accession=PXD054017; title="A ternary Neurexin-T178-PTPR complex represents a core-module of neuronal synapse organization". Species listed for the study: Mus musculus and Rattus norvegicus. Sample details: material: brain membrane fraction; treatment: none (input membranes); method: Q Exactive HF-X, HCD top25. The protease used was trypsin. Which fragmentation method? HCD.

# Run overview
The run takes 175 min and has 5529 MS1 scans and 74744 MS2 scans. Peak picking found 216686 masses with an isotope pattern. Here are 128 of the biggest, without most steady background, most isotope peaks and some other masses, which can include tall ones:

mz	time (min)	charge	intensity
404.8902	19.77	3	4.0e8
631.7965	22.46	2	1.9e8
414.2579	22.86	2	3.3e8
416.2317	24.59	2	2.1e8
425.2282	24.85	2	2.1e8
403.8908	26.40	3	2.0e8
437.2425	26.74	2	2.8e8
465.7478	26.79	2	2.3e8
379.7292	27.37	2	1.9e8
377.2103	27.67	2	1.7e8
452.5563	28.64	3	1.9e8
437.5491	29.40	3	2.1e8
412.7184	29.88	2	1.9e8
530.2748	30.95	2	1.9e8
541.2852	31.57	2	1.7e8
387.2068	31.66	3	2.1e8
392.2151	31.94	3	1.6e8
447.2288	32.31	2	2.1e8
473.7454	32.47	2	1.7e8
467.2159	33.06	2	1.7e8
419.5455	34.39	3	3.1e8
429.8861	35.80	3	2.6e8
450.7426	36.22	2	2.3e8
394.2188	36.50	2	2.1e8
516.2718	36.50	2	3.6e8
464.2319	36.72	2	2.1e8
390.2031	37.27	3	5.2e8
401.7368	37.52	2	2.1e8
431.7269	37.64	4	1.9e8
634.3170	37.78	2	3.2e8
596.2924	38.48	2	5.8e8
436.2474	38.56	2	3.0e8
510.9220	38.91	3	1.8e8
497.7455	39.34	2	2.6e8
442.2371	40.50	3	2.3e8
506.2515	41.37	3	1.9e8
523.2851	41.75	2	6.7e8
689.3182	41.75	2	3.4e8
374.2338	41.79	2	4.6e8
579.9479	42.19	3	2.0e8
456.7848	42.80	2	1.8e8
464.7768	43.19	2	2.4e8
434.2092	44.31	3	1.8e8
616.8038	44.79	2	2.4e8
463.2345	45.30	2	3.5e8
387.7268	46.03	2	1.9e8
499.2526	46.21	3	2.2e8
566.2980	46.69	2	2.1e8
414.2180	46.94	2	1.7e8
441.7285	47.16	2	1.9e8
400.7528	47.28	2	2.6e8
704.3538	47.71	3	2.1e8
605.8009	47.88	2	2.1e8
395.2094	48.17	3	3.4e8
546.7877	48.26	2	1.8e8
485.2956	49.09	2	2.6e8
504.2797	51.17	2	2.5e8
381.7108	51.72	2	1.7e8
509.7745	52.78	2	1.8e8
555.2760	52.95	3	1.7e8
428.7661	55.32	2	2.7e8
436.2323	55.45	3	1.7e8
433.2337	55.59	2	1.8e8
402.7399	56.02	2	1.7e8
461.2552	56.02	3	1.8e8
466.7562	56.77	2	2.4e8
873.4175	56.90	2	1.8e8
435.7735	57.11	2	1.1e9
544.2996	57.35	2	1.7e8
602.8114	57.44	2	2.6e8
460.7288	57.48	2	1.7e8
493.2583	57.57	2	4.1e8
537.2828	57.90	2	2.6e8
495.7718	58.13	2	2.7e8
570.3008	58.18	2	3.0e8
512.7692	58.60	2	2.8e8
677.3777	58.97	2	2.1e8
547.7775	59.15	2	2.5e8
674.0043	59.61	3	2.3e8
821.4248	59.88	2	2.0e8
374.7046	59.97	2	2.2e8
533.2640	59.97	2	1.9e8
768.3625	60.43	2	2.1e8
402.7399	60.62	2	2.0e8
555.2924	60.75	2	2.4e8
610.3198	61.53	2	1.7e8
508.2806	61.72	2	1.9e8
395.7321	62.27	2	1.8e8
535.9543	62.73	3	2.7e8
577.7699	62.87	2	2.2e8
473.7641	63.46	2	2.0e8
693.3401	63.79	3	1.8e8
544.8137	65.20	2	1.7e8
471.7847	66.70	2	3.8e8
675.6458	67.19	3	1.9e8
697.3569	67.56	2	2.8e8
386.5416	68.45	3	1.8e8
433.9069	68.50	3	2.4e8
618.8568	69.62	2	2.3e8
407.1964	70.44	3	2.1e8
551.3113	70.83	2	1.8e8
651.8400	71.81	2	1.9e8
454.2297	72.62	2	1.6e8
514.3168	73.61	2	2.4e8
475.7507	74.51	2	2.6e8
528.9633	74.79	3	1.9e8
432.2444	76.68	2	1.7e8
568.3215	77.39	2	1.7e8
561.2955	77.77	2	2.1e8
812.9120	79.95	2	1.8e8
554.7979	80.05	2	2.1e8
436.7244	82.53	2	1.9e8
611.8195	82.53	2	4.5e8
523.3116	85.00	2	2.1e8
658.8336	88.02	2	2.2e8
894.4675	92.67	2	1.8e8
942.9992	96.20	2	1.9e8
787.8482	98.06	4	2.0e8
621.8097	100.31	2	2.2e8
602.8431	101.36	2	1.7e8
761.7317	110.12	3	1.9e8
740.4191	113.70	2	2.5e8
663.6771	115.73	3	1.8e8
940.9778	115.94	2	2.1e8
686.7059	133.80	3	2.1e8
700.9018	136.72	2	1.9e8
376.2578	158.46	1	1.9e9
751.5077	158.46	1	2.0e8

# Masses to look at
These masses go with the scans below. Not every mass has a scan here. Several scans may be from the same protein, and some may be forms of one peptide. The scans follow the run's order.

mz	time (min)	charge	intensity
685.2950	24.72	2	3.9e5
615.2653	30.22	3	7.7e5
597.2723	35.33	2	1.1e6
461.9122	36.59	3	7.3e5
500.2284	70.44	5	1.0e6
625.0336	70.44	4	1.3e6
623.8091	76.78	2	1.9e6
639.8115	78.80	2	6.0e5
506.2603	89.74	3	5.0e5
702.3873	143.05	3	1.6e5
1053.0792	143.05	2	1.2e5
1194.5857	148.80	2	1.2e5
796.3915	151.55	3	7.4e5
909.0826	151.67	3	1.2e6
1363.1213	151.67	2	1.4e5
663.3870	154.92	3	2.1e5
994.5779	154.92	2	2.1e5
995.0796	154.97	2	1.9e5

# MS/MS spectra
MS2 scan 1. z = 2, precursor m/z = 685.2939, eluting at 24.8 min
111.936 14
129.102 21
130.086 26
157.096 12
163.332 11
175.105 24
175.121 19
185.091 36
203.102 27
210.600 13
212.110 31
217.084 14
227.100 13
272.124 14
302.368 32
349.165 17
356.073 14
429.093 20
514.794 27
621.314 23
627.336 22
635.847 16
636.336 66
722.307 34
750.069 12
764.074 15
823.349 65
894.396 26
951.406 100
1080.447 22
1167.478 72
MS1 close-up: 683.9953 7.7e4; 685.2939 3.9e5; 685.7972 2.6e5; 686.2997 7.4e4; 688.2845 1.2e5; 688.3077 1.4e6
First choice: TTSEGATNC[Carbamidomethyl]VC[Propionamide]R (very likely)
Peak identities:
175.105,a2
175.121,y1
185.091,b2-H2O
203.102,b2
217.084,internal SE
272.124,b3-H2O
349.165,y2
722.307,y5
823.349,y6
894.396,y7
951.406,y8
1080.447,y9
1167.478,y10

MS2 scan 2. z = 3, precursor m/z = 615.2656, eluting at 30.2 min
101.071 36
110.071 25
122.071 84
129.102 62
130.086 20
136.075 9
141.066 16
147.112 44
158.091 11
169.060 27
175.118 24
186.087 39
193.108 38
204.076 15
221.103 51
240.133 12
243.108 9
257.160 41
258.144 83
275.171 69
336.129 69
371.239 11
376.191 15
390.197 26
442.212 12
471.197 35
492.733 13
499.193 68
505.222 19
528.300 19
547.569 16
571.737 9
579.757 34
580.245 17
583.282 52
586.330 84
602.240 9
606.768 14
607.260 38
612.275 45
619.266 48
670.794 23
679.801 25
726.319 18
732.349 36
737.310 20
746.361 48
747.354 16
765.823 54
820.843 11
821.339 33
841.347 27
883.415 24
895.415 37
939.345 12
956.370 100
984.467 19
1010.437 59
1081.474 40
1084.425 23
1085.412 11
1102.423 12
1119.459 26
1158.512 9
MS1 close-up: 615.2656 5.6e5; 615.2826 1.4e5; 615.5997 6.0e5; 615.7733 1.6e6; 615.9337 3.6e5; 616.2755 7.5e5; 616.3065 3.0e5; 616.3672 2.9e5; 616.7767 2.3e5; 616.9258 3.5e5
First choice: ANQGDEAC[Propionamide]THC[Carbamidomethyl]PINSR (likely)
Peak identities:
101.071,imm(Q)
110.071,imm(H)
158.091,a2
169.060,b2-NH3
175.118,y1
186.087,b2
376.191,y3
442.212,y7++
492.733,y8++
579.757,y9++
586.330,y5
606.768,y10-NH3++
670.794,y11-H2O++
679.801,y11++
737.310,y12++
746.361,y6
747.354,y6 isotope
765.823,y13++
820.843,y14-H2O++
821.339,y14-NH3++
883.415,y7
984.467,y8
1158.512,y9

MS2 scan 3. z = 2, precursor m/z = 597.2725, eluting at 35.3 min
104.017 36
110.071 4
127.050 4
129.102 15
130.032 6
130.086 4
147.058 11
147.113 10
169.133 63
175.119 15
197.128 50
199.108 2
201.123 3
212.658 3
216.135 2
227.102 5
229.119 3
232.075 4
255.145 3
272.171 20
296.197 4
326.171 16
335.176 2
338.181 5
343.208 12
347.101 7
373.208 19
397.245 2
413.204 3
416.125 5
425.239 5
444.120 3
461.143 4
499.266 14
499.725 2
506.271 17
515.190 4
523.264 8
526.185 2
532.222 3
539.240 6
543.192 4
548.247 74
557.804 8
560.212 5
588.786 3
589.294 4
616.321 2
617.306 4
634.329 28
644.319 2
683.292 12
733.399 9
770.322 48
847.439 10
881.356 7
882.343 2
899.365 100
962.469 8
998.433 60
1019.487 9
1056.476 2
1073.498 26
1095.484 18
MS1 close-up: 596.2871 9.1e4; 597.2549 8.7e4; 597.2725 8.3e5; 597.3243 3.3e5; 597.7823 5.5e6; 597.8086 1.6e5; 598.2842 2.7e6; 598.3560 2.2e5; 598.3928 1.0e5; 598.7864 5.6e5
First choice: C[Propionamide]GDNVQYAPR (very likely)
Peak identities:
147.058,a1
175.119,y1
232.075,b2
255.145,y2-NH3
272.171,y2
343.208,y3
347.101,b3
444.120,b4-NH3
461.143,b4
506.271,y4
532.222,a5
560.212,b5
617.306,y5-NH3
634.329,y5
733.399,y6
847.439,y7
962.469,y8
1019.487,y9

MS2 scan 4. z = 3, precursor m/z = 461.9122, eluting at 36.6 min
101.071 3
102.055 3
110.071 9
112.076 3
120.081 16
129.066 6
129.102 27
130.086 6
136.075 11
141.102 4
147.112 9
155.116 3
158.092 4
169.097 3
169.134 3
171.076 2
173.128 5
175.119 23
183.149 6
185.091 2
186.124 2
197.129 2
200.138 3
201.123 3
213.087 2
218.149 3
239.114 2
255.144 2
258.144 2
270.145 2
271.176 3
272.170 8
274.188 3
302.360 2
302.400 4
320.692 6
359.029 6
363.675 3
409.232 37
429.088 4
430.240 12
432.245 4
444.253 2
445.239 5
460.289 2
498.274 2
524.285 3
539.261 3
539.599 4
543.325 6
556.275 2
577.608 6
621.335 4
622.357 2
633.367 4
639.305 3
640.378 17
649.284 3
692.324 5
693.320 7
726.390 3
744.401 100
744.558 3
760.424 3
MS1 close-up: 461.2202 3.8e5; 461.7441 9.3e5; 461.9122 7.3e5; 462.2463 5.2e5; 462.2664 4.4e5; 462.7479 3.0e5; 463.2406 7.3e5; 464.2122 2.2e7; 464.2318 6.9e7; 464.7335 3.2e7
First choice: KDPSQTSPLGTPR (near certain)
Peak identities:
101.071,imm(Q)
158.092,y1-NH3
175.119,y1
255.144,y2-NH3
272.170,y2
320.692,y6++
363.675,b7-H2O++
430.240,y4
543.325,y5
556.275,b5
639.305,b6-H2O
640.378,y6

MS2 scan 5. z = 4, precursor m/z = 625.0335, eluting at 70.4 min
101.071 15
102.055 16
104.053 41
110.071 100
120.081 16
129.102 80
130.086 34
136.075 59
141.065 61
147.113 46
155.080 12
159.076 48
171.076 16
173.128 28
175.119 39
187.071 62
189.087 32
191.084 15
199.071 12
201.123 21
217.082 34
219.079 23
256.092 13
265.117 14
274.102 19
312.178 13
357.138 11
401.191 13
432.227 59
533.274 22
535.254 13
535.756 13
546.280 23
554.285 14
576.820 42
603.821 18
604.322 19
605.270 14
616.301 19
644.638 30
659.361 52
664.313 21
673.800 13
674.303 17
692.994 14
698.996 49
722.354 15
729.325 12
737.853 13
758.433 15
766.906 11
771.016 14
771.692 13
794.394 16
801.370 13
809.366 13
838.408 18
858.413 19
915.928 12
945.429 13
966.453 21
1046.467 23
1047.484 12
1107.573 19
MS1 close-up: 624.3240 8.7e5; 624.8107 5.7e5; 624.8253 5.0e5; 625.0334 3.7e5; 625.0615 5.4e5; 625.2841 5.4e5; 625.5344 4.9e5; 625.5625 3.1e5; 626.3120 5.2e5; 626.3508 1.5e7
First choice: ADSEYTDKLQHYTSGHMTPGMK (near certain)
Peak identities:
101.071,imm(Q)
102.055,imm(E)
104.053,imm(M)
110.071,imm(H)
129.102,y1-H2O
130.086,y1-NH3
136.075,imm(Y)
147.113,y1
155.080,internal PG
159.076,a2
171.076,internal TS-H2O
187.071,b2
189.087,internal TS
199.071,internal SE-H2O
217.082,internal SE
256.092,b3-H2O
265.117,internal YT
274.102,b3
401.191,y7++
432.227,y4
533.274,y5
605.270,y11++
644.638,y17+++
664.313,y6
673.800,y12++
674.303,y12++ isotope
698.996,y18+++
729.325,y13-NH3++
771.016,y20+++
801.370,y7
809.366,y21+++
915.928,y16++
945.429,y9
966.453,y17++
1046.467,y10
1047.484,y10 isotope
Further peaks fit a co-eluting peptide: MSIASSHGGHPLDVPDHVIAYHR [z=4] - y1 175.119, b2 219.079, y2 312.178, y4 546.280, y5 659.361, y6 758.433, y9 1107.573

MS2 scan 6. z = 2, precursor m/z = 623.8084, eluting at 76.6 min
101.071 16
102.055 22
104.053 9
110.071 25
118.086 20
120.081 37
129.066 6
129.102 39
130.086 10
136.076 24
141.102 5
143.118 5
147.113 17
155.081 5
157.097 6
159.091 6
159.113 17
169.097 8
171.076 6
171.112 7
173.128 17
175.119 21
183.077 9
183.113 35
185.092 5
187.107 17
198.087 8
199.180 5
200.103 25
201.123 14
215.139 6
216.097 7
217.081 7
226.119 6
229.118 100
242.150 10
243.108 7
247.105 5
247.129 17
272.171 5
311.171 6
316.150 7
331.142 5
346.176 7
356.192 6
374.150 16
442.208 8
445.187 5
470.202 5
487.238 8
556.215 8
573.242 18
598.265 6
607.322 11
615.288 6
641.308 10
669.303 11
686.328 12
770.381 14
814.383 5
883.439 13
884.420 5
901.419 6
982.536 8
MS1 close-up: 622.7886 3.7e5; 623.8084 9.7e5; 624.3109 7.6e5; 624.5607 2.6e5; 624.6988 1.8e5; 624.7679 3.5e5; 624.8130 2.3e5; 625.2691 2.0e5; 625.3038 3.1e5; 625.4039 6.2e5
First choice: AQMNQIQSVEV (near certain)
Peak identities:
101.071,imm(Q)
102.055,imm(E)
104.053,imm(M)
118.086,y1
183.077,b2-NH3
200.103,b2
229.118,y2-H2O
247.129,y2
316.150,internal SVE
331.142,b3
356.192,internal NQI
374.150,internal QMN
445.187,b4
487.238,internal MNQI
556.215,b5-NH3
573.242,b5
615.288,p-NH3++
669.303,b6-NH3
686.328,b6
814.383,b7
901.419,b8

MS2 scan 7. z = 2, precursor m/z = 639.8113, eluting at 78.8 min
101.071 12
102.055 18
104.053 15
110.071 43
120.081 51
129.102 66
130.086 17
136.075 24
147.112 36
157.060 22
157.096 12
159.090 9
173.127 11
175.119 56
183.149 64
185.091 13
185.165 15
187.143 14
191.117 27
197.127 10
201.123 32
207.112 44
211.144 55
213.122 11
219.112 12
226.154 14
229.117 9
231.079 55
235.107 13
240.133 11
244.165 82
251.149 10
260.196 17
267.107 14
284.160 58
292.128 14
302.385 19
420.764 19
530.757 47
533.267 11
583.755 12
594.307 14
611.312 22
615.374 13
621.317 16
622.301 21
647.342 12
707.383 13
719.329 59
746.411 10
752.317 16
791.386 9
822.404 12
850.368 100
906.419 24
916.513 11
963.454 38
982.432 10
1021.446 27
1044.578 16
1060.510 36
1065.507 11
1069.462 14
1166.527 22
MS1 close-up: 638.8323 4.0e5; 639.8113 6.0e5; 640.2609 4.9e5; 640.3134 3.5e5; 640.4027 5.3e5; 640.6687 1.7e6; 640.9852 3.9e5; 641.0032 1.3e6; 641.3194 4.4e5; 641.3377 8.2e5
First choice: AFPLMGETQER (near certain)
Peak identities:
101.071,imm(Q)
102.055,imm(E)
104.053,imm(M)
120.081,imm(F)
175.119,y1
191.117,a2
219.112,b2
530.757,y9++
533.267,y4
719.329,y6
850.368,y7
963.454,y8
1060.510,y9

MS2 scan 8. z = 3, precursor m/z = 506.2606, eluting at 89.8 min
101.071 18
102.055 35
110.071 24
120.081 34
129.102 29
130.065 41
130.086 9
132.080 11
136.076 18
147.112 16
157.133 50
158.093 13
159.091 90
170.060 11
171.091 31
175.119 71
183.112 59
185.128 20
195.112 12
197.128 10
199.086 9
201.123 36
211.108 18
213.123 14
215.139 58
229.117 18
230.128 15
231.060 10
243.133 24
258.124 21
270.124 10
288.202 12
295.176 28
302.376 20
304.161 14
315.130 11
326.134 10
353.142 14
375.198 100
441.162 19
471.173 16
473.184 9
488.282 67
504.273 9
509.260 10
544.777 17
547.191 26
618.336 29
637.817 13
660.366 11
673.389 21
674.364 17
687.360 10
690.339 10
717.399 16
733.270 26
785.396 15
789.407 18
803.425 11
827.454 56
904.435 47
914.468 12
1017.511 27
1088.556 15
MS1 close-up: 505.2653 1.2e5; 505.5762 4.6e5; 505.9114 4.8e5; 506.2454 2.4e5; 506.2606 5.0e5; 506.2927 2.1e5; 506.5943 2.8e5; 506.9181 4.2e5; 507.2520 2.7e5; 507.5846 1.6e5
First choice: LEWAIDEDELRK (very likely)
Peak identities:
102.055,imm(E)
129.102,y1-H2O
130.086,y1-NH3
147.112,y1
159.091,imm(W)
215.139,a2
243.133,b2
473.184,internal IDED
509.260,y8++
544.777,y9++
637.817,y10++
660.366,y5
789.407,y6
904.435,y7
1017.511,y8
1088.556,y9

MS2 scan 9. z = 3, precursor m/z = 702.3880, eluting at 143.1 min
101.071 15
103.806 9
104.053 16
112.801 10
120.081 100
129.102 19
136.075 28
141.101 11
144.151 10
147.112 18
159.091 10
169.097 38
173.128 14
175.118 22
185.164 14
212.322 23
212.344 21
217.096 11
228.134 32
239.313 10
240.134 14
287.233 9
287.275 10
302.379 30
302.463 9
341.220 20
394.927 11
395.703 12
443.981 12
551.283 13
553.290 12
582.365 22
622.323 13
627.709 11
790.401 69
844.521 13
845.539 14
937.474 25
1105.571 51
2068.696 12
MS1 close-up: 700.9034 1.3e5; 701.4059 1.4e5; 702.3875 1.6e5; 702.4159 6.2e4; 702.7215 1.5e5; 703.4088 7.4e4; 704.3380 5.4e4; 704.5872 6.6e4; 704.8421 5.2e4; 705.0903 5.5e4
First choice: INLVAAIFSAPAFPAAVSSMK (very likely)
Peak identities:
104.053,imm(M)
120.081,imm(F)
129.102,y1-H2O
141.101,internal AP-CO
147.112,y1
169.097,internal AP
228.134,b2
240.134,internal APA
341.220,b3
395.703,y8++
551.283,y5
553.290,y11++
582.365,b6
622.323,y6
790.401,y8
937.474,y9
1105.571,y11

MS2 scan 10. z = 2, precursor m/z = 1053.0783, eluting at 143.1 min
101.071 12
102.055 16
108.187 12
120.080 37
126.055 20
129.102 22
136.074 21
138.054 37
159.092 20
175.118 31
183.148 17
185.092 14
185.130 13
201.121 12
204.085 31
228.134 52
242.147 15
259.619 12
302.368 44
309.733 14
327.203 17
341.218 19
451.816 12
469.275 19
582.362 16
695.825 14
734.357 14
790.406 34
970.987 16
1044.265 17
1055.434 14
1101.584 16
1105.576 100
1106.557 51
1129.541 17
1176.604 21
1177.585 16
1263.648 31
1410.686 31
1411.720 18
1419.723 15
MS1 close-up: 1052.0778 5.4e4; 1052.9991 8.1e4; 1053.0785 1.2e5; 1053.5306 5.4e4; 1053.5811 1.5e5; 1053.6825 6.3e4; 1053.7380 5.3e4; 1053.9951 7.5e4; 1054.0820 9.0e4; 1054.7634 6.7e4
Same neutral mass as scan 9, in a different charge state and at about the same time. The peaks in common include that scan's b2, b3, b6, y8 and y11.
First choice: INLVAAIFSAPAFPAAVSSMK (very likely)
Peak identities:
120.080,imm(F)
129.102,y1-H2O
228.134,b2
242.147,internal VAA
327.203,internal NLV
341.218,b3
582.362,b6
790.406,y8
1105.576,y11
1176.604,y12
1263.648,y13
1410.686,y14

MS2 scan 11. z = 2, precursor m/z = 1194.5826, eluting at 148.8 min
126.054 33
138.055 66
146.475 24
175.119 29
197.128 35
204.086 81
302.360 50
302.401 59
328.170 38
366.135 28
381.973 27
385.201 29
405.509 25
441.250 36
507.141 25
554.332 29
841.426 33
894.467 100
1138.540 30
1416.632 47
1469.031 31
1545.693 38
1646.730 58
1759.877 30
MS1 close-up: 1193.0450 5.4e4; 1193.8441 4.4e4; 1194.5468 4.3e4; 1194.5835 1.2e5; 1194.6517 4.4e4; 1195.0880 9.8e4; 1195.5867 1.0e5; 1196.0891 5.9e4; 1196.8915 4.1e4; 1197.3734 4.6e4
First choice: STPVMIITEFMEN[Deamidated]GSLDSFLR (very likely)
Peak identities:
175.119,y1
328.170,internal PVM
385.201,b4
441.250,internal PVMI
554.332,internal PVMII
894.467,y8
1138.540,y10
1416.632,y12
1545.693,y13
1646.730,y14

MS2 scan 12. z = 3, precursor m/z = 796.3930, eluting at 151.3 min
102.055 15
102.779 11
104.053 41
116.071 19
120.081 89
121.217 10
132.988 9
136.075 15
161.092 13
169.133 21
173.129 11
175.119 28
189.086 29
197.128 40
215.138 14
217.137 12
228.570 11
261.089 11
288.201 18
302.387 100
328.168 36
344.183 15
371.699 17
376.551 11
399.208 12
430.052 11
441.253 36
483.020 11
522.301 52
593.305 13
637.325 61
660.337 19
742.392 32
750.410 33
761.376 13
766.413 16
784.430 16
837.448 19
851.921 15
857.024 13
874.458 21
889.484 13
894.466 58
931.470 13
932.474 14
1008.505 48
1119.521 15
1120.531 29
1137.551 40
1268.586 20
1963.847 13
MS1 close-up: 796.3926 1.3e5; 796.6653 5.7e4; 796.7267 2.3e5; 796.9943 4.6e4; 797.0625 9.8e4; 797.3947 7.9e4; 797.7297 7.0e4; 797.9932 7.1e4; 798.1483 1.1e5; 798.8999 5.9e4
Against scan 11, the neutral mass is about 0.99 Da lighter. Shared peaks include scan 11's y1 and y8. Shifted by that mass: scan 11's y10 to 1137.551.
First choice: STPVMIITEFMENGSLDSFLR (near certain)
Peak identities:
102.055,imm(E)
104.053,imm(M)
120.081,imm(F)
161.092,a2
169.133,internal PV-CO
175.119,y1
189.086,b2
197.128,internal PV
215.138,internal IT
261.089,internal ME
288.201,y2
328.168,internal PVM
344.183,internal ITE
441.253,internal PVMI
522.301,y4
637.325,y5
750.410,y6
837.448,y7
894.466,y8
1008.505,y9
1120.531,y10-NH3
1137.551,y10
1268.586,y11

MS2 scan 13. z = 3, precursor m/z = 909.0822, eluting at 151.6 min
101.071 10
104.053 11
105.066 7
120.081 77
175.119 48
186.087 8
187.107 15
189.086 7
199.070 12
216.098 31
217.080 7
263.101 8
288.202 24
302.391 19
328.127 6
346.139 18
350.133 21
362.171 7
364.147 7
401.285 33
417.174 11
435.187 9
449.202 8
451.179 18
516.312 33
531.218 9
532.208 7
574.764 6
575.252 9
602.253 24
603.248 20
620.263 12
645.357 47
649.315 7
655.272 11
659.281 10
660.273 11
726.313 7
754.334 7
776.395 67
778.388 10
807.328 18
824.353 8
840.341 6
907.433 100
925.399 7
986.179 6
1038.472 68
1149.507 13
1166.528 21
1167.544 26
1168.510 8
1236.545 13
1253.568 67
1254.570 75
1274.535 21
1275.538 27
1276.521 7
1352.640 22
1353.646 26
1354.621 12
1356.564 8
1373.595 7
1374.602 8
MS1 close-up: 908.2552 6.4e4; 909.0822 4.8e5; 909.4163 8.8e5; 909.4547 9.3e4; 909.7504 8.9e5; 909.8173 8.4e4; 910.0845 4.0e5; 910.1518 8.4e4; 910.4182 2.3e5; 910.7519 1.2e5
First choice: ESFANAGFTSFDVVSQMMMEDILR (near certain)
Peak identities:
101.071,imm(Q)
104.053,imm(M)
120.081,imm(F)
175.119,y1
186.087,internal AN
187.107,internal VS
189.086,a2
199.070,b2-H2O
216.098,internal SQ
217.080,b2
263.101,internal FD
288.202,y2
346.139,b3-H2O
350.133,internal SFD
362.171,internal FDV
364.147,b3
401.285,y3
417.174,b4-H2O
435.187,b4
449.202,internal SFDV
451.179,internal TSFD
516.312,y4
531.218,b5-H2O
532.208,b5-NH3
574.764,y9-H2O++
575.252,y9-NH3++
602.253,b6-H2O
620.263,b6
645.357,y5
659.281,b7-H2O
776.395,y6
807.328,b8-NH3
824.353,b8
907.433,y7
925.399,b9
1038.472,y8
1149.507,y9-NH3
1166.528,y9
1167.544,y9 isotope
1236.545,y10-NH3
1253.568,y10
1254.570,y10 isotope
1274.535,b12
1275.538,b12 isotope
1276.521,b12 2nd isotope
1352.640,y11
1353.646,y11 isotope
1356.564,b13-NH3
1373.595,b13
1374.602,b13 isotope

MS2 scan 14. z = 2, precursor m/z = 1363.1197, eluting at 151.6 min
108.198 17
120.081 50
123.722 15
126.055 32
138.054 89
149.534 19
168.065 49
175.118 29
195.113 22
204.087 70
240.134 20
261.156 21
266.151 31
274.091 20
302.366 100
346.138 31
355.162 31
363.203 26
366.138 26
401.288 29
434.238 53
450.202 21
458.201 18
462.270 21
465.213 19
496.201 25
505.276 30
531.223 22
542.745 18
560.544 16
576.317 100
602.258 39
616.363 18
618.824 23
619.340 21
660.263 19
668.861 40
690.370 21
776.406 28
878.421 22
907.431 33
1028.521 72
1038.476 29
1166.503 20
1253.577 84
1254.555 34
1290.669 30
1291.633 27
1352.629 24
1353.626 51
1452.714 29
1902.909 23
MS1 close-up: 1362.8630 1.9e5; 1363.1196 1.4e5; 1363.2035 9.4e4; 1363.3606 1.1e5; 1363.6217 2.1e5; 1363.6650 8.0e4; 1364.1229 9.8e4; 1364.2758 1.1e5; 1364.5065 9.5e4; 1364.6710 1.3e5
Same neutral mass as scan 13, in a different charge state and at about the same time. Shared peaks include scan 13's y1, y3, y6, y7, y8, y9, y10 and y11.
First choice: ESFANAGFTSFDVVSQMMMEDILR (very likely)
Peak identities:
120.081,imm(F)
175.118,y1
346.138,b3-H2O
401.288,y3
531.223,b5-H2O
602.258,b6-H2O
660.263,b7-NH3
776.406,y6
907.431,y7
1038.476,y8
1166.503,y9
1253.577,y10
1352.629,y11

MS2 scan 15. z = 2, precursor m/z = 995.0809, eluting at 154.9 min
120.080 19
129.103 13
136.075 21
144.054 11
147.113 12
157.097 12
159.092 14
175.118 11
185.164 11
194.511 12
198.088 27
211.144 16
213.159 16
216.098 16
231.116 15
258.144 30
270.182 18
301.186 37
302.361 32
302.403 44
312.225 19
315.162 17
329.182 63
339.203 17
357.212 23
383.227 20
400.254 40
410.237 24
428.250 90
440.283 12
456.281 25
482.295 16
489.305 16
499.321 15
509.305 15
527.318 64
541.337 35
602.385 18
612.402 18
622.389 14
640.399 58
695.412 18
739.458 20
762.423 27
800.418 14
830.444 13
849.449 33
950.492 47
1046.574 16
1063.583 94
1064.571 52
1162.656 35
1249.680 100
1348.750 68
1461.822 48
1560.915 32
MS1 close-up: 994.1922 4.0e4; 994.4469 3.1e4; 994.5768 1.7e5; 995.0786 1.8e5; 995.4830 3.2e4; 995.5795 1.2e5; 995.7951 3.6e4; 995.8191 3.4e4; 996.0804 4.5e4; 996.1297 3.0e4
First choice: ASGLVVLVSVITSC[Carbamidomethyl]LQTLK at M+1 (near certain)
Peak identities:
129.103,y1-H2O
147.113,y1
185.164,internal LV-CO
198.088,b3-H2O
213.159,internal LV
216.098,b3
258.144,internal SGL
270.182,internal GLV
301.186,a4
312.225,internal LVV
329.182,b4
357.212,internal SGLV
400.254,a5
410.237,b5-H2O
428.250,b5
456.281,internal LQTL
489.305,y4
499.321,a6
509.305,b6-H2O
527.318,b6
602.385,y5
612.402,a7
622.389,b7-H2O
640.399,b7
762.423,y6
849.449,y7
950.492,y8
1063.583,y9
1064.571,y9 isotope
1162.656,y10
1249.680,y11
1348.750,y12
1461.822,y13
1560.915,y14

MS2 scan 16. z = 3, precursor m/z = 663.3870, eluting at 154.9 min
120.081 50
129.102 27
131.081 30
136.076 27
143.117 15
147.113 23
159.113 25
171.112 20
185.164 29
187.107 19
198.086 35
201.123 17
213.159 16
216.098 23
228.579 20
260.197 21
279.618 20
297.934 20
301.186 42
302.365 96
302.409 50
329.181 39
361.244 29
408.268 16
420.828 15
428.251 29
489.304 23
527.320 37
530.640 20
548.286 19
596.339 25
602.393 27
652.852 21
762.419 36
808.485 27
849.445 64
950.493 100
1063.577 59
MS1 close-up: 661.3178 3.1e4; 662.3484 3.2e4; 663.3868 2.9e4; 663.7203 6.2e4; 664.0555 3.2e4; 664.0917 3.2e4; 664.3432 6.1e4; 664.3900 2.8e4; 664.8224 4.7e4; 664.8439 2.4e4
First choice: ASGLVVLVSVITSC[Carbamidomethyl]LQTLK (near certain)
Peak identities:
129.102,y1-H2O
131.081,a2
143.117,internal GL-CO
147.113,y1
159.113,internal VS-CO
171.112,internal GL
185.164,internal LV-CO
187.107,internal VS
198.086,b3-H2O
213.159,internal LV
216.098,b3
260.197,y2
301.186,a4
329.181,b4
361.244,y3
428.251,b5
489.304,y4
527.320,b6
602.393,y5
762.419,y6
808.485,b9-H2O
849.445,y7
950.493,y8
1063.577,y9

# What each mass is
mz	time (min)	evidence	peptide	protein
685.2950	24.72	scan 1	TTSEGATNC[Carbamidomethyl]VC[Propionamide]R	Ephb2
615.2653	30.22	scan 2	ANQGDEAC[Propionamide]THC[Carbamidomethyl]PINSR (uncertain)	Ephb2, if the peptide is right
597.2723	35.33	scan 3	C[Propionamide]GDNVQYAPR	Ephb2
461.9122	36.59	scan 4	KDPSQTSPLGTPR	Plekha6
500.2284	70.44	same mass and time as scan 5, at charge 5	ADSEYTDKLQHYTSGHMTPGMK	Ephb2
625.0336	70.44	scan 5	ADSEYTDKLQHYTSGHMTPGMK	Ephb2
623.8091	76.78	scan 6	AQMNQIQSVEV	Ephb2
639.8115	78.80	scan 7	AFPLMGETQER	Psd2
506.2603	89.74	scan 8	LEWAIDEDELRK	Psd2
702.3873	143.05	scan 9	INLVAAIFSAPAFPAAVSSMK	Psd2
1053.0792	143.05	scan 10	INLVAAIFSAPAFPAAVSSMK	Psd2
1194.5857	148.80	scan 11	STPVMIITEFMEN[Deamidated]GSLDSFLR	Ephb2
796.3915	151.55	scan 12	STPVMIITEFMENGSLDSFLR	Ephb2
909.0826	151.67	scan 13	ESFANAGFTSFDVVSQMMMEDILR	Ephb2
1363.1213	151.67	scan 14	ESFANAGFTSFDVVSQMMMEDILR	Ephb2
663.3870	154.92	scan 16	ASGLVVLVSVITSC[Carbamidomethyl]LQTLK	Pik3r4
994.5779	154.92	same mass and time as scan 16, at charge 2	ASGLVVLVSVITSC[Carbamidomethyl]LQTLK	Pik3r4
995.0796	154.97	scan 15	ASGLVVLVSVITSC[Carbamidomethyl]LQTLK at M+1	Pik3r4

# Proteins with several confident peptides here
- Scans 1, 3, 5, 6, 11, 12, 13 and 14: 6 peptides of Ephrin type-B receptor 2 (Ephb2, P54763). These scans cover residues 295-306, 375-384, 573-594, 692-712, 932-955 and 976-986 of its 986 residues. Scan 2 may belong here too.
- Scans 7, 8, 9 and 10: 3 peptides of PH and SEC7 domain-containing protein 2 (Psd2, Q6P1I6). These scans cover residues 368-378, 461-472 and 617-637 of its 770 residues.